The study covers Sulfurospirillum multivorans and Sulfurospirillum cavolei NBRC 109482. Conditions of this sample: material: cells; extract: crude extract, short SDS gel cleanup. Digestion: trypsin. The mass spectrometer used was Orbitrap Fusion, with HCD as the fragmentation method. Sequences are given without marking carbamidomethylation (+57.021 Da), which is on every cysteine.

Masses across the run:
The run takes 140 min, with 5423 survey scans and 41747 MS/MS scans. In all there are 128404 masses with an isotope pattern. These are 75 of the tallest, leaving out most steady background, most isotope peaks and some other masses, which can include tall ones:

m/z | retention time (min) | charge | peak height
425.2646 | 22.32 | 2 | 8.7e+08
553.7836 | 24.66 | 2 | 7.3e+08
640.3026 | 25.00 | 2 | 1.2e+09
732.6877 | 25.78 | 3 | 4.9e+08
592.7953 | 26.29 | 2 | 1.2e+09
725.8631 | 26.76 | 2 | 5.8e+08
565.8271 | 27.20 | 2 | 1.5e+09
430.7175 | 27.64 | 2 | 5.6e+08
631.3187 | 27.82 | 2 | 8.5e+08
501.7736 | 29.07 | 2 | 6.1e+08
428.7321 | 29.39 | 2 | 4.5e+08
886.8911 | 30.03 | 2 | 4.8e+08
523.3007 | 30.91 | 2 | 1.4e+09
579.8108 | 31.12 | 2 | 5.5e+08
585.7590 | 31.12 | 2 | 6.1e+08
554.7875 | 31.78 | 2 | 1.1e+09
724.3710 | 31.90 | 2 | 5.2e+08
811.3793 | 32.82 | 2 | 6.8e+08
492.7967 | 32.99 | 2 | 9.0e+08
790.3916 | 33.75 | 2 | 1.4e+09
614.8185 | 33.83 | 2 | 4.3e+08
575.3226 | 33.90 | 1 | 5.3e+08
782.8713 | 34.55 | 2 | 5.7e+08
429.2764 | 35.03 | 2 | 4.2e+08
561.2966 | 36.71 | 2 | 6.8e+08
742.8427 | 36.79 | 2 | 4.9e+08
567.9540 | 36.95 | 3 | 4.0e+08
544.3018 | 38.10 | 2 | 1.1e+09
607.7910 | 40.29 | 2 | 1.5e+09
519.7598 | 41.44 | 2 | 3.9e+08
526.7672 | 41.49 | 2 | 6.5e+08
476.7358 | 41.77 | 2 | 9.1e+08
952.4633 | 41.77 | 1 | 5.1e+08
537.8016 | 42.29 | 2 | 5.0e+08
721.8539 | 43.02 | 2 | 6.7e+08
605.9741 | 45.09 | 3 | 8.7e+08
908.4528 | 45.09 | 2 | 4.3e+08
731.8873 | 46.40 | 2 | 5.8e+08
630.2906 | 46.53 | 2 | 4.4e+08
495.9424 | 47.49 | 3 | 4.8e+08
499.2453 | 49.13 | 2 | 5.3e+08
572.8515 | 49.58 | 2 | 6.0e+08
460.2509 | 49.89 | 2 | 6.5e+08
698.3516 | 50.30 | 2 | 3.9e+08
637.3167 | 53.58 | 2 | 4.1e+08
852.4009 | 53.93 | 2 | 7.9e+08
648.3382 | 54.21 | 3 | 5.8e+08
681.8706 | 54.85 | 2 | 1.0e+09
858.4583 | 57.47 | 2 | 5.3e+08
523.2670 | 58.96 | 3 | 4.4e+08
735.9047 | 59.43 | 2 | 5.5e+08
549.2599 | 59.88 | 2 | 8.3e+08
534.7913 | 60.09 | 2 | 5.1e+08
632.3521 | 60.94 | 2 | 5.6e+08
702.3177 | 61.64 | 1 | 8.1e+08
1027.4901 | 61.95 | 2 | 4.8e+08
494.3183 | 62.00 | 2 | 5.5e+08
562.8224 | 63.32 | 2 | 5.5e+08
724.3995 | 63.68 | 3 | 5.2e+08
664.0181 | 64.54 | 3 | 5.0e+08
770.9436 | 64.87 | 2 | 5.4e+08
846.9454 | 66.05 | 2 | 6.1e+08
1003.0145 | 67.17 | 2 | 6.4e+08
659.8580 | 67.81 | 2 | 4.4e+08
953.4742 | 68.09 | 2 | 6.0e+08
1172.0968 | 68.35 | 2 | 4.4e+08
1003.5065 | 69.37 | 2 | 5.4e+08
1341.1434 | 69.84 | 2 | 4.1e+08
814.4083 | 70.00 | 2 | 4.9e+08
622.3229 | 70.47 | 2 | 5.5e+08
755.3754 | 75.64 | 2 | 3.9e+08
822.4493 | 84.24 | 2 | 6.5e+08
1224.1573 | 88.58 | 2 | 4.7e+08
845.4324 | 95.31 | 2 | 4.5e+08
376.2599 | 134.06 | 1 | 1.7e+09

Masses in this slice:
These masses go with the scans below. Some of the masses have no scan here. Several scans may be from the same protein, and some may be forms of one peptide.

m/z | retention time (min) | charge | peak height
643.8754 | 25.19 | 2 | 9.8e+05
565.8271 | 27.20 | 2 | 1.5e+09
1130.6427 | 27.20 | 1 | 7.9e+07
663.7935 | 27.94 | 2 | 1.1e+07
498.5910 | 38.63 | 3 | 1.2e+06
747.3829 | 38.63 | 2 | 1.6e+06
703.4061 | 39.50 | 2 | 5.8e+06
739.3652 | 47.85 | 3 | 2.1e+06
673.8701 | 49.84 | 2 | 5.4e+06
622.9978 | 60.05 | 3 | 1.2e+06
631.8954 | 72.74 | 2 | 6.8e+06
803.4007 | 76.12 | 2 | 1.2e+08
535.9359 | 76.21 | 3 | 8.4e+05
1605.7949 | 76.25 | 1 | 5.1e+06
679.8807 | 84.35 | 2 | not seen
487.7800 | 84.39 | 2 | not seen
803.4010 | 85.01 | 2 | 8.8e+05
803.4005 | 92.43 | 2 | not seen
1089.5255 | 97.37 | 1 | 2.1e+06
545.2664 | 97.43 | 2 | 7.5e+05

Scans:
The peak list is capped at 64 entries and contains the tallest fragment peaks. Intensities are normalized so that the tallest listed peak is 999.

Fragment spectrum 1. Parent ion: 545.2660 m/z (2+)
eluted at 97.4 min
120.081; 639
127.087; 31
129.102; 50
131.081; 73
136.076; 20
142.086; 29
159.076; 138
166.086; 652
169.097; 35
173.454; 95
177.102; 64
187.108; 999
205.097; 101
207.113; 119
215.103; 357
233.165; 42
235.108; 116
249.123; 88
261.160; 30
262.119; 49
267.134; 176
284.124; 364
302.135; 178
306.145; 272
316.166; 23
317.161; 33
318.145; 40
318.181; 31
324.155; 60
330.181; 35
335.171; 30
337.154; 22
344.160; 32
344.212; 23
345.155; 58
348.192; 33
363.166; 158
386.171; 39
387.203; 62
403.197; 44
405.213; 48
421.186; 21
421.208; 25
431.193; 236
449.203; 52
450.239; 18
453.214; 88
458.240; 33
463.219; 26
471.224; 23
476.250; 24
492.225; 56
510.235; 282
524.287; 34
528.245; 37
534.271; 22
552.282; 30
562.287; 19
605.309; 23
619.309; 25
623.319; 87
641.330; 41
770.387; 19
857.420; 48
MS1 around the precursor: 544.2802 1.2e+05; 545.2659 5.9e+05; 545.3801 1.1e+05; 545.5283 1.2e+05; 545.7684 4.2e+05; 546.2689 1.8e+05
First choice: DVSFIGFGTF, 99%
Source protein: DNA-binding protein HU-beta (hup, A0AA86ALK1)
Ion assignments:
m/z 120.081: imm. F
m/z 131.081: int. GT-CO
m/z 159.076: int. GT
m/z 166.086: y1
m/z 177.102: int. GF-CO
m/z 187.108: a2
m/z 205.097: int. GF
m/z 207.113: int. SF-CO
m/z 215.103: b2
m/z 233.165: int. FI-CO
m/z 235.108: int. SF
m/z 249.123: y2-H2O
m/z 261.160: int. FI
m/z 262.119: int. GFG
m/z 267.134: y2
m/z 284.124: b3-H2O
m/z 302.135: b3
m/z 306.145: y3-H2O
m/z 318.181: int. FIG
m/z 324.155: y3
m/z 330.181: int. SFI-H2O
m/z 348.192: int. SFI
m/z 363.166: int. GFGT
m/z 405.213: int. SFIG
m/z 421.208: a4
m/z 431.193: b4-H2O
m/z 449.203: b4
m/z 453.214: y4-H2O
m/z 471.224: y4
m/z 510.235: y5-H2O
m/z 528.245: y5
m/z 562.287: b5
m/z 619.309: b6
m/z 623.319: y6-H2O
m/z 641.330: y6
m/z 770.387: y7-H2O
m/z 857.420: y8-H2O

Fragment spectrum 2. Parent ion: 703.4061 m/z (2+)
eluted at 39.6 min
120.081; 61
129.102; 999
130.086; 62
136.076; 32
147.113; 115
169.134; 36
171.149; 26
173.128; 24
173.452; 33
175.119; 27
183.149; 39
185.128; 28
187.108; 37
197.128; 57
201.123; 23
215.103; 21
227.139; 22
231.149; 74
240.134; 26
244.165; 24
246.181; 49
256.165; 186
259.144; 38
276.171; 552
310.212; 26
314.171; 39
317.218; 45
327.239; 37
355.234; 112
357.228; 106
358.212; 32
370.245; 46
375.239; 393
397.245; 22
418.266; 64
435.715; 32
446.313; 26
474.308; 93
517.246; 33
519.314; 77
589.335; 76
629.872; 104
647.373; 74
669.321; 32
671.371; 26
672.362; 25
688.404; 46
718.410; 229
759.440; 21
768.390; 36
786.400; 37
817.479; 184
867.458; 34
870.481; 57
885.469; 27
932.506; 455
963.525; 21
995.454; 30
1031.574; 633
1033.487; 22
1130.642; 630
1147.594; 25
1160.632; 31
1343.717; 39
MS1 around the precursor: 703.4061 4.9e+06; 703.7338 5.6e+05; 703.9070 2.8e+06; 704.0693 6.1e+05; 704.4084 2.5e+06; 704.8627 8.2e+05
First choice: VVDVAQTTAVKFK, 50%; else IAEIRAYRDAVK with an M+1 precursor, 5%; else something else, 45%
Source protein: DNA-binding protein HU-beta (hup, A0AA86ALK1), if the peptide is right
Ion assignments for the first candidate:
m/z 120.081: imm. F
m/z 129.102: y1-H2O
m/z 130.086: y1-NH3
m/z 147.113: y1
m/z 171.149: a2
m/z 276.171: y2-H2O
m/z 314.171: b3
m/z 867.458: b9-H2O
m/z 885.469: b9

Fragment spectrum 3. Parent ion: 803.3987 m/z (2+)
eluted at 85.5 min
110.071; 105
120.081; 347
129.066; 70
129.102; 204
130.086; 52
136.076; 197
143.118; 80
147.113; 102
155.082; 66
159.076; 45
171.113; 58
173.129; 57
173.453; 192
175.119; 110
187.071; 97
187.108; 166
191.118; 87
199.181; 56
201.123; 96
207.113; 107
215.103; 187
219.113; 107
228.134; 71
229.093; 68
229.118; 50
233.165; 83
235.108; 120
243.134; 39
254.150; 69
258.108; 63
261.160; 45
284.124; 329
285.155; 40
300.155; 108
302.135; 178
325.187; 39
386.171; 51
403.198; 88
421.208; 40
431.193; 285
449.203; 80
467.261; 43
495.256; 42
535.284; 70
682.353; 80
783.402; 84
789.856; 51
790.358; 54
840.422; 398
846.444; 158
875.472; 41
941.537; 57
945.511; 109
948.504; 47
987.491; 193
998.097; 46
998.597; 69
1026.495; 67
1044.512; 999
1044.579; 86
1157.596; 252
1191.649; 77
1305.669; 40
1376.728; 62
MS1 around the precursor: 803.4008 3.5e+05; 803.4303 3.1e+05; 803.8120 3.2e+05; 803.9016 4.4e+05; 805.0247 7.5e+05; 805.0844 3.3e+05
Compared with scan 1, the neutral mass is about 516.27 Da heavier. Recurring here: that scan's b2, b3 and b4. Moved by the same mass: that scan's y1 to 682.353 (y6 here), y2 to 783.402 (y7 here), y3 to 840.422 (y8 here), y4 to 987.491 (y9 here), y5 to 1044.512 (y10 here).
First choice: DVSFIGFGTFSTATR, 99%
Source protein: DNA-binding protein HU-beta (hup, A0AA86ALK1)
Ion assignments:
m/z 120.081: imm. F
m/z 143.118: int. IG-CO
m/z 159.076: int. GT
m/z 171.113: int. IG
m/z 175.119: y1
m/z 187.108: a2
m/z 207.113: int. SF-CO
m/z 215.103: b2
m/z 233.165: int. FI-CO
m/z 235.108: int. SF
m/z 261.160: int. FI
m/z 284.124: b3-H2O
m/z 302.135: b3
m/z 421.208: a4
m/z 431.193: b4-H2O
m/z 449.203: b4
m/z 535.284: y5
m/z 682.353: y6
m/z 783.402: y7
m/z 840.422: y8
m/z 987.491: y9
m/z 1026.495: y10-H2O
m/z 1044.512: y10
m/z 1157.596: y11

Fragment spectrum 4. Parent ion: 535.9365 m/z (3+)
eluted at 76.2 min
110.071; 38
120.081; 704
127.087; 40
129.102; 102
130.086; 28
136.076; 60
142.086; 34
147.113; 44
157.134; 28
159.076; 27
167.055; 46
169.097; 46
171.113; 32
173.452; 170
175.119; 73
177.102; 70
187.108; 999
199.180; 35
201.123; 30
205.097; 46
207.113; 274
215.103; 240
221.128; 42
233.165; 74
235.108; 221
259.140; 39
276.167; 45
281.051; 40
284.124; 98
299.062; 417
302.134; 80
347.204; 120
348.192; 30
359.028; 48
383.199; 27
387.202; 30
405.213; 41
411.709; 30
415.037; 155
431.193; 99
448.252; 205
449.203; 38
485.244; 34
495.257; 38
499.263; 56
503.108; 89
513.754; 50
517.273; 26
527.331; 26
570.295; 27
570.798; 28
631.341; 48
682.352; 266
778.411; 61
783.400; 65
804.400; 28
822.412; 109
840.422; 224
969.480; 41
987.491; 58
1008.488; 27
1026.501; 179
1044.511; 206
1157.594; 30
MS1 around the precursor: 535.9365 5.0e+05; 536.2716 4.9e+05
Same neutral mass as scan 3, at another charge, but 9 min earlier. Recurring here: scan 3's b4, y1, y6, y7, y8, y9, y10 and y11.
First choice: DVSFIGFGTFSTATR, 99%
Source protein: DNA-binding protein HU-beta (hup, A0AA86ALK1)
Ion assignments:
m/z 120.081: imm. F
m/z 159.076: int. GT
m/z 171.113: int. IG
m/z 175.119: y1
m/z 177.102: int. GF-CO
m/z 187.108: a2
m/z 205.097: int. GF
m/z 207.113: int. SF-CO
m/z 215.103: b2
m/z 235.108: int. SF
m/z 259.140: y2-NH3
m/z 276.167: y2
m/z 284.124: b3-H2O
m/z 302.134: b3
m/z 347.204: y3
m/z 348.192: int. SFI
m/z 383.199: y7-H2O++
m/z 405.213: int. SFIG
m/z 411.709: y8-H2O++
m/z 431.193: b4-H2O
m/z 448.252: y4
m/z 449.203: b4
m/z 485.244: y9-H2O++
m/z 513.754: y10-H2O++
m/z 517.273: y5-H2O
m/z 570.295: y11-H2O++
m/z 570.798: y11-H2O++ M+1
m/z 682.352: y6
m/z 783.400: y7
m/z 822.412: y8-H2O
m/z 840.422: y8
m/z 969.480: y9-H2O
m/z 987.491: y9
m/z 1026.501: y10-H2O
m/z 1044.511: y10
m/z 1157.594: y11

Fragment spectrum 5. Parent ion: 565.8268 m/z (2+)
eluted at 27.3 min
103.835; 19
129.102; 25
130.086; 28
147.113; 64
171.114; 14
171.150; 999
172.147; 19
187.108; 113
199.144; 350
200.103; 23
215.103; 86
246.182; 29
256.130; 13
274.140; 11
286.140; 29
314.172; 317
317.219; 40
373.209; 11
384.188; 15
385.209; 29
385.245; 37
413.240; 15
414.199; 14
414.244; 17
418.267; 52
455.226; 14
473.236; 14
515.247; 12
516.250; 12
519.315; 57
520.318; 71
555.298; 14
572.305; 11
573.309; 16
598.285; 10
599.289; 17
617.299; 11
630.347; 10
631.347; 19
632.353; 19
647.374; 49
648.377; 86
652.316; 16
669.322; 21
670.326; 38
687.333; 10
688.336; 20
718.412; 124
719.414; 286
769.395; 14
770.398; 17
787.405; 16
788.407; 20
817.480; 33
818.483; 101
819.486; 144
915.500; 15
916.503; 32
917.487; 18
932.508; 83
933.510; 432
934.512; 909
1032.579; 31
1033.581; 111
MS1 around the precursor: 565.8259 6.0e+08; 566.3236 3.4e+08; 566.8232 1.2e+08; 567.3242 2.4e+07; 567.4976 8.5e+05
First choice: VVDVAQTTAVK, 99%
Source protein: DNA-binding protein HU-beta (hup, A0AA86ALK1)
Ion assignments:
m/z 129.102: y1-H2O
m/z 130.086: y1-NH3
m/z 147.113: y1
m/z 171.114: int. VA
m/z 171.150: a2
m/z 187.108: int. VD-CO
m/z 199.144: b2
m/z 200.103: int. AQ
m/z 215.103: int. VD
m/z 246.182: y2
m/z 256.130: int. TTA-H2O
m/z 274.140: int. TTA
m/z 286.140: int. DVA
m/z 314.172: b3
m/z 317.219: y3
m/z 373.209: int. TTAV
m/z 385.209: int. VDVA
m/z 385.245: a4
m/z 413.240: b4
m/z 414.199: int. DVAQ
m/z 418.267: y4
m/z 519.315: y5
m/z 630.347: y6-NH3
m/z 647.374: y6
m/z 718.412: y7
m/z 817.480: y8
m/z 932.508: y9

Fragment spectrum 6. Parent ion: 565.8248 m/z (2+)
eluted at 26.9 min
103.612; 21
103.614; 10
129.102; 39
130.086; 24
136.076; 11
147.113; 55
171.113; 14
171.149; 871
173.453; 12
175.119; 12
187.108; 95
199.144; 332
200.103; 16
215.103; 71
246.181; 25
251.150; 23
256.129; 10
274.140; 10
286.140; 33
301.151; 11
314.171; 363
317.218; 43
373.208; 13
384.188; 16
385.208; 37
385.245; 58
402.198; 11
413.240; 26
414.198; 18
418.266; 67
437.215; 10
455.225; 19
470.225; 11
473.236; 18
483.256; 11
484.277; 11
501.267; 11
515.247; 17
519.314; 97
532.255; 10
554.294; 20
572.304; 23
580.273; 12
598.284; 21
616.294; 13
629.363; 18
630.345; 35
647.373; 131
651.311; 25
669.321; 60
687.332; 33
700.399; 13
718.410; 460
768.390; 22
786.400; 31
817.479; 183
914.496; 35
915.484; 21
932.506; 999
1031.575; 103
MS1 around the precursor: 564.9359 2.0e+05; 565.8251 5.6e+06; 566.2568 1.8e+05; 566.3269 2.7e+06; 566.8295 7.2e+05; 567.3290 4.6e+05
The same precursor as scan 5 and at about the same time. Shared peaks include scan 5's y2, y3, y4, y5, y6, y7, y8 and y9.
First choice: VVDVAQTTAVK, 99%
Source protein: DNA-binding protein HU-beta (hup, A0AA86ALK1)
Ion assignments:
m/z 129.102: y1-H2O
m/z 130.086: y1-NH3
m/z 147.113: y1
m/z 171.113: int. VA
m/z 171.149: a2
m/z 187.108: int. VD-CO
m/z 199.144: b2
m/z 200.103: int. AQ
m/z 215.103: int. VD
m/z 246.181: y2
m/z 256.129: int. TTA-H2O
m/z 274.140: int. TTA
m/z 286.140: int. DVA
m/z 301.151: int. AQT
m/z 314.171: b3
m/z 317.218: y3
m/z 373.208: int. TTAV
m/z 385.208: int. VDVA
m/z 385.245: a4
m/z 402.198: int. AQTT
m/z 413.240: b4
m/z 414.198: int. DVAQ
m/z 418.266: y4
m/z 484.277: b5
m/z 519.314: y5
m/z 629.363: y6-H2O
m/z 630.345: y6-NH3
m/z 647.373: y6
m/z 700.399: y7-H2O
m/z 718.410: y7
m/z 817.479: y8
m/z 914.496: y9-H2O
m/z 915.484: y9-NH3
m/z 932.506: y9
m/z 1031.575: y10

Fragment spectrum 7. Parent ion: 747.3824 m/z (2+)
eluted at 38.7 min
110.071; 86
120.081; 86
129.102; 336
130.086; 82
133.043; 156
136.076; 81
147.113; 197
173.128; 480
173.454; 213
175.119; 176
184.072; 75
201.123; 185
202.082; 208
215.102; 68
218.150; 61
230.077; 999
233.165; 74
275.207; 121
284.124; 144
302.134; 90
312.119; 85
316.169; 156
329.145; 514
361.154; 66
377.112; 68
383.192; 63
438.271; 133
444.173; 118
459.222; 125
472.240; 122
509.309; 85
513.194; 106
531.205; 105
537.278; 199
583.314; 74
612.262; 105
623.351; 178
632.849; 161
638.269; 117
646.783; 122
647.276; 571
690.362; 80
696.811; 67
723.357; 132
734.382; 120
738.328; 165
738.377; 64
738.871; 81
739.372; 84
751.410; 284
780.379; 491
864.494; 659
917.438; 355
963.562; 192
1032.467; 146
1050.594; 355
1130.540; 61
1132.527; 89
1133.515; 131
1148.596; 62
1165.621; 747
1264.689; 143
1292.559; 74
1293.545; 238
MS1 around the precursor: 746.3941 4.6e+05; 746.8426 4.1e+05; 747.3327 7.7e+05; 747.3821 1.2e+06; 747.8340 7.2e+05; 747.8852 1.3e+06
First choice: NDVDSVIQNAYKK, 99%
Source protein: Deoxyribonuclease (SMUL_0865, A0AA86E1U4)
Ion assignments:
m/z 129.102: y1-H2O
m/z 130.086: y1-NH3
m/z 136.076: imm. Y
m/z 147.113: y1
m/z 202.082: a2
m/z 215.102: int. DV
m/z 230.077: b2
m/z 275.207: y2
m/z 284.124: int. VDS-H2O
m/z 302.134: int. VDS
m/z 312.119: b3-NH3
m/z 329.145: b3
m/z 438.271: y3
m/z 444.173: b4
m/z 509.309: y4
m/z 513.194: b5-H2O
m/z 531.205: b5
m/z 583.314: y10++
m/z 612.262: b6-H2O
m/z 623.351: y5
m/z 632.849: y11++
m/z 690.362: y12++
m/z 734.382: y6-NH3
m/z 738.377: prec-H2O++
m/z 738.871: prec-NH3++
m/z 739.372: prec-NH3++ M+1
m/z 751.410: y6
m/z 864.494: y7
m/z 963.562: y8
m/z 1050.594: y9
m/z 1148.596: y10-NH3
m/z 1165.621: y10
m/z 1264.689: y11

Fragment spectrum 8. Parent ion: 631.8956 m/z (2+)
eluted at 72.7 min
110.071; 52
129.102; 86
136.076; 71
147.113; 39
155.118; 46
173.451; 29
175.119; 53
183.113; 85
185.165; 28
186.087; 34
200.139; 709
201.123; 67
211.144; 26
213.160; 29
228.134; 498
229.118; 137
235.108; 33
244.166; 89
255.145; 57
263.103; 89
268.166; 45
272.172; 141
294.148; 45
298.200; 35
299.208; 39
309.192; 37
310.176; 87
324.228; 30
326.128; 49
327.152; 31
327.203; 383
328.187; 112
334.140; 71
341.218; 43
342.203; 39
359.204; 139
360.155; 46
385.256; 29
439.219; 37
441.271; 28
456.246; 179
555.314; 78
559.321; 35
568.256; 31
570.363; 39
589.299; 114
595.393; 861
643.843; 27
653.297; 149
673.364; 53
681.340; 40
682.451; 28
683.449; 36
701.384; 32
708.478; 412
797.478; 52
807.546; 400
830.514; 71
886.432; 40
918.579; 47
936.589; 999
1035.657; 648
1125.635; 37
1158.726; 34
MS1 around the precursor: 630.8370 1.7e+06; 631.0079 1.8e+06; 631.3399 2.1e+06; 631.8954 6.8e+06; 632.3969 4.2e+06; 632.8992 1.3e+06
First choice: NLVEVLPLIPR, 99%
Source protein: Deoxyribonuclease (SMUL_0865, A0AA86E1U4)
Ion assignments:
m/z 175.119: y1
m/z 185.165: int. LV-CO
m/z 200.139: a2
m/z 201.123: int. VE-CO
m/z 211.144: int. LP
m/z 213.160: int. LV
m/z 228.134: b2
m/z 229.118: int. VE
m/z 255.145: y2-NH3
m/z 272.172: y2
m/z 298.200: y5++
m/z 299.208: a3
m/z 309.192: b3-H2O
m/z 310.176: b3-NH3
m/z 324.228: int. LPL
m/z 327.203: b3
m/z 328.187: int. VEV
m/z 342.203: int. LVE
m/z 385.256: y3
m/z 439.219: b4-NH3
m/z 441.271: int. LVEV
m/z 456.246: b4
m/z 555.314: b5
m/z 595.393: y5
m/z 708.478: y6
m/z 807.546: y7
m/z 918.579: y8-H2O
m/z 936.589: y8
m/z 1035.657: y9

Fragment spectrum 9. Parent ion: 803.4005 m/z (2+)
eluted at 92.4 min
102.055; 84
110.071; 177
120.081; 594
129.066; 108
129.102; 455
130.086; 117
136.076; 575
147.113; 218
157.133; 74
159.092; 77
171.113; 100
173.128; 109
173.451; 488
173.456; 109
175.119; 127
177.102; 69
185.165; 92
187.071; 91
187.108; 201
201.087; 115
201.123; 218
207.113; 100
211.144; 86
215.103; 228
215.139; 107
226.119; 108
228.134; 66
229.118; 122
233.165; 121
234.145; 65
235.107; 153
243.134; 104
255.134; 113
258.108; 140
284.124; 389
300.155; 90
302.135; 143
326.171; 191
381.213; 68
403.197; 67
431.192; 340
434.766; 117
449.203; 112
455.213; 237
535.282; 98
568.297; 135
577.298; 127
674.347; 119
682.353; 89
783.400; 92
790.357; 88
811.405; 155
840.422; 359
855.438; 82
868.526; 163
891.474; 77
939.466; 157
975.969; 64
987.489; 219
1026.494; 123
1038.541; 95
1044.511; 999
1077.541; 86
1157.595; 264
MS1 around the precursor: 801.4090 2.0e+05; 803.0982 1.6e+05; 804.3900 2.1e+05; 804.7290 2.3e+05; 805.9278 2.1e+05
Same neutral mass as scan 4, in a different charge state, but 16 min later. Shared peaks include scan 4's b4, y1, y6, y7, y8, y9, y10 and y11.
First choice: DVSFIGFGTFSTATR, 99%
Source protein: DNA-binding protein HU-beta (hup, A0AA86ALK1)
Ion assignments:
m/z 120.081: imm. F
m/z 175.119: y1
m/z 187.108: a2
m/z 215.103: b2
m/z 284.124: b3-H2O
m/z 302.135: b3
m/z 431.192: b4-H2O
m/z 449.203: b4
m/z 535.282: y5
m/z 682.353: y6
m/z 783.400: y7
m/z 840.422: y8
m/z 987.489: y9
m/z 1026.494: y10-H2O
m/z 1044.511: y10
m/z 1157.595: y11

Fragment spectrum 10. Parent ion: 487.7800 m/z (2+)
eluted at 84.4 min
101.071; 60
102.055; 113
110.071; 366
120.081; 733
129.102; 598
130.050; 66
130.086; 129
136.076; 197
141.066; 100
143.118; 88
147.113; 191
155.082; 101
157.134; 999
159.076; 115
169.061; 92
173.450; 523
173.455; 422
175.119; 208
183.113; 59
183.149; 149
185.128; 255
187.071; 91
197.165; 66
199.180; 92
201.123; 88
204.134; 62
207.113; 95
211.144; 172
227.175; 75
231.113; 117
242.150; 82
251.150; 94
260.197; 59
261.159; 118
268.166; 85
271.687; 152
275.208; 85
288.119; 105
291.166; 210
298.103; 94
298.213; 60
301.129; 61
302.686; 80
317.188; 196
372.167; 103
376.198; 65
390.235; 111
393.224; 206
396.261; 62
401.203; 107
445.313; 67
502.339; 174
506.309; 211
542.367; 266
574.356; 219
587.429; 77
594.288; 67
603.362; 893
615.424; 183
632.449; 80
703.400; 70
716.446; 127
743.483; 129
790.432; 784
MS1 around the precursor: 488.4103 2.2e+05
First choice: AISEALVSGK, 99%
Source protein: DNA-binding protein HU-beta (hup, A0AA86ALK1)
Ion assignments:
m/z 102.055: imm. E
m/z 129.102: y1-H2O
m/z 130.086: y1-NH3
m/z 147.113: y1
m/z 157.134: a2
m/z 185.128: b2
m/z 204.134: y2
m/z 288.119: int. SEA
m/z 291.166: y3
m/z 390.235: y4
m/z 401.203: b4
m/z 574.356: y6
m/z 703.400: y7
m/z 790.432: y8

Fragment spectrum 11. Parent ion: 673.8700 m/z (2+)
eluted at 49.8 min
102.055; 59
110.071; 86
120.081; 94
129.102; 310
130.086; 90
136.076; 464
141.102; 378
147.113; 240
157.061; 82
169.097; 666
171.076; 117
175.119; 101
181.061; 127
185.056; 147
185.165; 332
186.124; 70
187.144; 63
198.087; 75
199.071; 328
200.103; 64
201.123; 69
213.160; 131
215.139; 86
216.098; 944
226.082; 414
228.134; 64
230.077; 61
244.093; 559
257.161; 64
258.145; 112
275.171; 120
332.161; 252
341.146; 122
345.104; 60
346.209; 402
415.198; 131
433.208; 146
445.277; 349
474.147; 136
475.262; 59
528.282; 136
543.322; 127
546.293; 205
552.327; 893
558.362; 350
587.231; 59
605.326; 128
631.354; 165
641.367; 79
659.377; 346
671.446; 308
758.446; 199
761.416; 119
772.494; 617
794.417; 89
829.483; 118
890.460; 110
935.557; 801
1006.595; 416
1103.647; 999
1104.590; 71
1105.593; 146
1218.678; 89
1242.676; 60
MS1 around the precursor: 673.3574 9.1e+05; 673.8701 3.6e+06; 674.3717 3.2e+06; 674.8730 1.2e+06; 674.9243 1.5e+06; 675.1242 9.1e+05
First choice: NEPAYTLLVAQK, 99%
Source protein: Deoxyribonuclease (SMUL_0865, A0AA86E1U4)
Ion assignments:
m/z 102.055: imm. E
m/z 129.102: y1-H2O
m/z 130.086: y1-NH3
m/z 136.076: imm. Y
m/z 141.102: int. PA-CO
m/z 147.113: y1
m/z 169.097: int. PA
m/z 185.165: int. LV-CO
m/z 187.144: int. TL-CO
m/z 200.103: int. AQ
m/z 213.160: int. LV
m/z 215.139: int. TL
m/z 216.098: a2
m/z 226.082: b2-H2O
m/z 244.093: b2
m/z 257.161: y2-H2O
m/z 258.145: y2-NH3
m/z 275.171: y2
m/z 332.161: int. PAY
m/z 341.146: b3
m/z 346.209: y3
m/z 433.208: int. PAYT
m/z 445.277: y4
m/z 543.322: y10-H2O++
m/z 546.293: int. PAYTL
m/z 552.327: y10++
m/z 558.362: y5
m/z 659.377: int. PAYTLL
m/z 671.446: y6
m/z 772.494: y7
m/z 935.557: y8
m/z 1006.595: y9
m/z 1103.647: y10

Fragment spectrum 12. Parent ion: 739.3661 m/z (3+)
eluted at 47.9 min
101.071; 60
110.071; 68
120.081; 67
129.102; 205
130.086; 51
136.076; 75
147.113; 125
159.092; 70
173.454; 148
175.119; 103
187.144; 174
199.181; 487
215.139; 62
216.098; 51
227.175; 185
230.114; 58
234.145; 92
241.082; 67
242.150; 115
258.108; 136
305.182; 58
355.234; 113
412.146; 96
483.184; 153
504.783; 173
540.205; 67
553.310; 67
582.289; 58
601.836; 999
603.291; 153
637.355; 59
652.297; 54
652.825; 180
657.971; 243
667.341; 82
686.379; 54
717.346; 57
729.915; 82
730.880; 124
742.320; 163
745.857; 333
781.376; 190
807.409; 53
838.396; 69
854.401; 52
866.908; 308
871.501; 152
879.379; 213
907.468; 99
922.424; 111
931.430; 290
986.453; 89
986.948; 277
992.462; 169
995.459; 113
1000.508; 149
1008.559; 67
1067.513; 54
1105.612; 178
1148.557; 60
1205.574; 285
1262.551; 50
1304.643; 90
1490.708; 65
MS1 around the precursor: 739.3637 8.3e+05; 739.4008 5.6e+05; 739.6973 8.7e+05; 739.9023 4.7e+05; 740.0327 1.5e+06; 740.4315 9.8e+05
First choice: LLQEGNAGEVGGVLHCYNASK, 99%
Source protein: Deoxyribonuclease (SMUL_0865, A0AA86E1U4)
Ion assignments:
m/z 101.071: imm. Q
m/z 110.071: imm. H
m/z 129.102: y1-H2O
m/z 130.086: y1-NH3
m/z 136.076: imm. Y
m/z 147.113: y1
m/z 199.181: a2
m/z 227.175: b2
m/z 230.114: int. QE-CO
m/z 234.145: y2
m/z 242.150: int. LQ
m/z 258.108: int. QE
m/z 305.182: y3
m/z 355.234: b3
m/z 582.289: y5
m/z 603.291: y11++
m/z 652.825: y12++
m/z 717.346: y13++
m/z 742.320: y6
m/z 745.857: y14++
m/z 781.376: y15++
m/z 838.396: y16++
m/z 866.908: y17++
m/z 879.379: y7
m/z 922.424: y18-H2O++
m/z 931.430: y18++
m/z 986.453: y19-H2O++
m/z 986.948: y19-NH3++
m/z 992.462: y8
m/z 995.459: y19++
m/z 1148.557: y10
m/z 1205.574: y11
m/z 1304.643: y12
m/z 1490.708: y14

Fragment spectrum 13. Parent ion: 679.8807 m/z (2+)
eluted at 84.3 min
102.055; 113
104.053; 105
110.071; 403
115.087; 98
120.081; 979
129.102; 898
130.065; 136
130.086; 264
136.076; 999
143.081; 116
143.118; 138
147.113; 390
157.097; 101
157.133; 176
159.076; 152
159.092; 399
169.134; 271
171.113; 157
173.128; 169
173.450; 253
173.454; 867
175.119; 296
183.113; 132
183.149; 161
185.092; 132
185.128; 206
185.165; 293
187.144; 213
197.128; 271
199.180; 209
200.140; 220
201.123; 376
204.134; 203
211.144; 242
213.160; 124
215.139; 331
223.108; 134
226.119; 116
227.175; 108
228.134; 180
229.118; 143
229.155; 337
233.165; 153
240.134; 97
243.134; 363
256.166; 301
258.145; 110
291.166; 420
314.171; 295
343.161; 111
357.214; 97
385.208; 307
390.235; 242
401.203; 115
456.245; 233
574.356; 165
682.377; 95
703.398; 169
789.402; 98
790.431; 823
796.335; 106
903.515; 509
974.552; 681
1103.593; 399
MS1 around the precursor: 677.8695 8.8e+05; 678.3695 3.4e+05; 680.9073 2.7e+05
Compared with scan 10, this peptide measures about 384.20 Da heavier. Shared peaks include that scan's y1, y2, y3, y4, y6, y7 and y8.
First choice: AALEAISEALVSGK, 99%
Source protein: DNA-binding protein HU-beta (hup, A0AA86ALK1)
Ion assignments:
m/z 102.055: imm. E
m/z 115.087: a2
m/z 129.102: y1-H2O
m/z 130.086: y1-NH3
m/z 143.081: b2
m/z 147.113: y1
m/z 204.134: y2
m/z 256.166: b3
m/z 291.166: y3
m/z 314.171: int. ALE
m/z 357.214: a4
m/z 385.208: b4
m/z 390.235: y4
m/z 401.203: int. EAIS
m/z 456.245: b5
m/z 574.356: y6
m/z 703.398: y7
m/z 790.431: y8
m/z 903.515: y9
m/z 974.552: y10
m/z 1103.593: y11

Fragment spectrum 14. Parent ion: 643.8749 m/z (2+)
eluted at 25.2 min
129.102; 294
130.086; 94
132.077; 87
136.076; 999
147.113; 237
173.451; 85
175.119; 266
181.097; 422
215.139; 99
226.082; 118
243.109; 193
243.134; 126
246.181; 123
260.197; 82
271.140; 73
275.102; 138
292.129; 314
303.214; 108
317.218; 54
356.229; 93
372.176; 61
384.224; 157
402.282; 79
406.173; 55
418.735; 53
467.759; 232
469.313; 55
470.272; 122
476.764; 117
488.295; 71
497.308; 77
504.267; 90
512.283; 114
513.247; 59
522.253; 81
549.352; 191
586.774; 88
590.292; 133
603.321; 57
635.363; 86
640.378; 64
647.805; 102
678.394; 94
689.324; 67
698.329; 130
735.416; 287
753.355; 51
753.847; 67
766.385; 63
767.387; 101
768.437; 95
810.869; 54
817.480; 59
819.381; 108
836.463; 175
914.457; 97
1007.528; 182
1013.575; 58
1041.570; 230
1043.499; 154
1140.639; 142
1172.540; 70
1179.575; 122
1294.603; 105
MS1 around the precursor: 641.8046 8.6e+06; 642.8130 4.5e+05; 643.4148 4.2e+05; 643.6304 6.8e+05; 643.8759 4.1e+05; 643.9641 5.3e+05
Compared with scan 5, the neutral mass is about 156.10 Da heavier. Shared peaks include scan 5's y1, y2, y3 and y8. Moved by the same mass: that scan's b3 to 470.272 (b4 here).
First choice: RVVDVAQTTAVK, 99%
Source protein: DNA-binding protein HU-beta (hup, A0AA86ALK1)
Ion assignments:
m/z 129.102: y1-H2O
m/z 130.086: y1-NH3
m/z 147.113: y1
m/z 246.181: y2
m/z 317.218: y3
m/z 470.272: b4
m/z 476.764: b9-H2O++
m/z 512.283: b10-H2O++
m/z 635.363: prec-NH3++
m/z 640.378: b6
m/z 768.437: b7
m/z 817.480: y8
m/z 1013.575: a10
m/z 1041.570: b10
m/z 1140.639: b11

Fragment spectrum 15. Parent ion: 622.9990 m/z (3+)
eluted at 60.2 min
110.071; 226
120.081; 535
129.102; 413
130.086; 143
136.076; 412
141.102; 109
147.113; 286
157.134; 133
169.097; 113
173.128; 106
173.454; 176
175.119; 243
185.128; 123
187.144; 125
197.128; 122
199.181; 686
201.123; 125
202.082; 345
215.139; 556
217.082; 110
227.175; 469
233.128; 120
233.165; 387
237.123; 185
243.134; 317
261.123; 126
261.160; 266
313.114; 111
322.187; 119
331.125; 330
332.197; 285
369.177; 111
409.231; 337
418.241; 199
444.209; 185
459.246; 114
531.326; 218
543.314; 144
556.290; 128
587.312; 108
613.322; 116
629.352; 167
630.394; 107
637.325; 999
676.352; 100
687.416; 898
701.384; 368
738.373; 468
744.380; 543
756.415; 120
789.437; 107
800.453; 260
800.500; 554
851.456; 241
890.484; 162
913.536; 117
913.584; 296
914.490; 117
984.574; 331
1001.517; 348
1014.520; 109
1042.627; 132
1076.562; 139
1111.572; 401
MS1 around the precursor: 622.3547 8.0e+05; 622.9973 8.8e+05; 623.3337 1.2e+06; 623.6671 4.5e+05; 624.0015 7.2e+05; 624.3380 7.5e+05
First choice: LLIETDAPYLTPMPHR, 99%
Source protein: Deoxyribonuclease (SMUL_0865, A0AA86E1U4)
Ion assignments:
m/z 110.071: imm. H
m/z 136.076: imm. Y
m/z 175.119: y1
m/z 199.181: a2
m/z 227.175: b2
m/z 409.231: y3
m/z 556.290: y9++
m/z 637.325: y5
m/z 738.373: y6
m/z 756.415: b7
m/z 851.456: y7
m/z 1014.520: y8
m/z 1111.572: y9
Likely interfering peptide: FLALVSAPEGLK, 2+, precursor 622.87. Ions: y1 147.113, b2 261.160, b3 332.197, y5 543.314, y7 701.384, y8 800.453, y9 913.536, y10 984.574

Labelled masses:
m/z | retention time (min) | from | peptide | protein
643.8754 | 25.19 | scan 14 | RVVDVAQTTAVK | hup
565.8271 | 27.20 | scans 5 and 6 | VVDVAQTTAVK | hup
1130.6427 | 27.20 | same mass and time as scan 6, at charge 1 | VVDVAQTTAVK | hup
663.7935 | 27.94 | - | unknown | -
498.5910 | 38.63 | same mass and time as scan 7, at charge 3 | NDVDSVIQNAYKK | Deoxyribonuclease (A0AA86E1U4)
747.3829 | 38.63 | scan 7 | NDVDSVIQNAYKK | Deoxyribonuclease (A0AA86E1U4)
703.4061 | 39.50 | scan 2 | VVDVAQTTAVKFK (uncertain) | hup, if the peptide is right
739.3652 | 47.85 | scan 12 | LLQEGNAGEVGGVLHCYNASK | Deoxyribonuclease (A0AA86E1U4)
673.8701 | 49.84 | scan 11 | NEPAYTLLVAQK | Deoxyribonuclease (A0AA86E1U4)
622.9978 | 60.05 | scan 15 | LLIETDAPYLTPMPHR | Deoxyribonuclease (A0AA86E1U4)
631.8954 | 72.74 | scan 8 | NLVEVLPLIPR | Deoxyribonuclease (A0AA86E1U4)
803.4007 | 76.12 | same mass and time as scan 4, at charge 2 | DVSFIGFGTFSTATR | hup
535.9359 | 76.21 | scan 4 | DVSFIGFGTFSTATR | hup
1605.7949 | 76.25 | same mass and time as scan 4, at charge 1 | DVSFIGFGTFSTATR | hup
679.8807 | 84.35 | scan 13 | AALEAISEALVSGK | hup
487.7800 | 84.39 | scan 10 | AISEALVSGK | hup
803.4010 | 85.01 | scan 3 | DVSFIGFGTFSTATR | hup
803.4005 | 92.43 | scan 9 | DVSFIGFGTFSTATR | hup
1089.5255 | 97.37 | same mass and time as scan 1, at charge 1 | DVSFIGFGTF | hup
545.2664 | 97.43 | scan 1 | DVSFIGFGTF | hup

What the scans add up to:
- Scans 1, 3, 4, 5, 6, 9, 10, 13 and 14: 6 peptides of DNA-binding protein HU-beta (hup, A0AA86ALK1). These scans cover residues 27-55 and 67-78 of its 92 residues. Scan 2 may belong here too.
- Scans 7, 8, 11, 12 and 15: 5 peptides of Deoxyribonuclease (SMUL_0865, A0AA86E1U4). These scans cover residues 16-28, 143-163, 188-198, 201-216 and 220-231 of its 266 residues.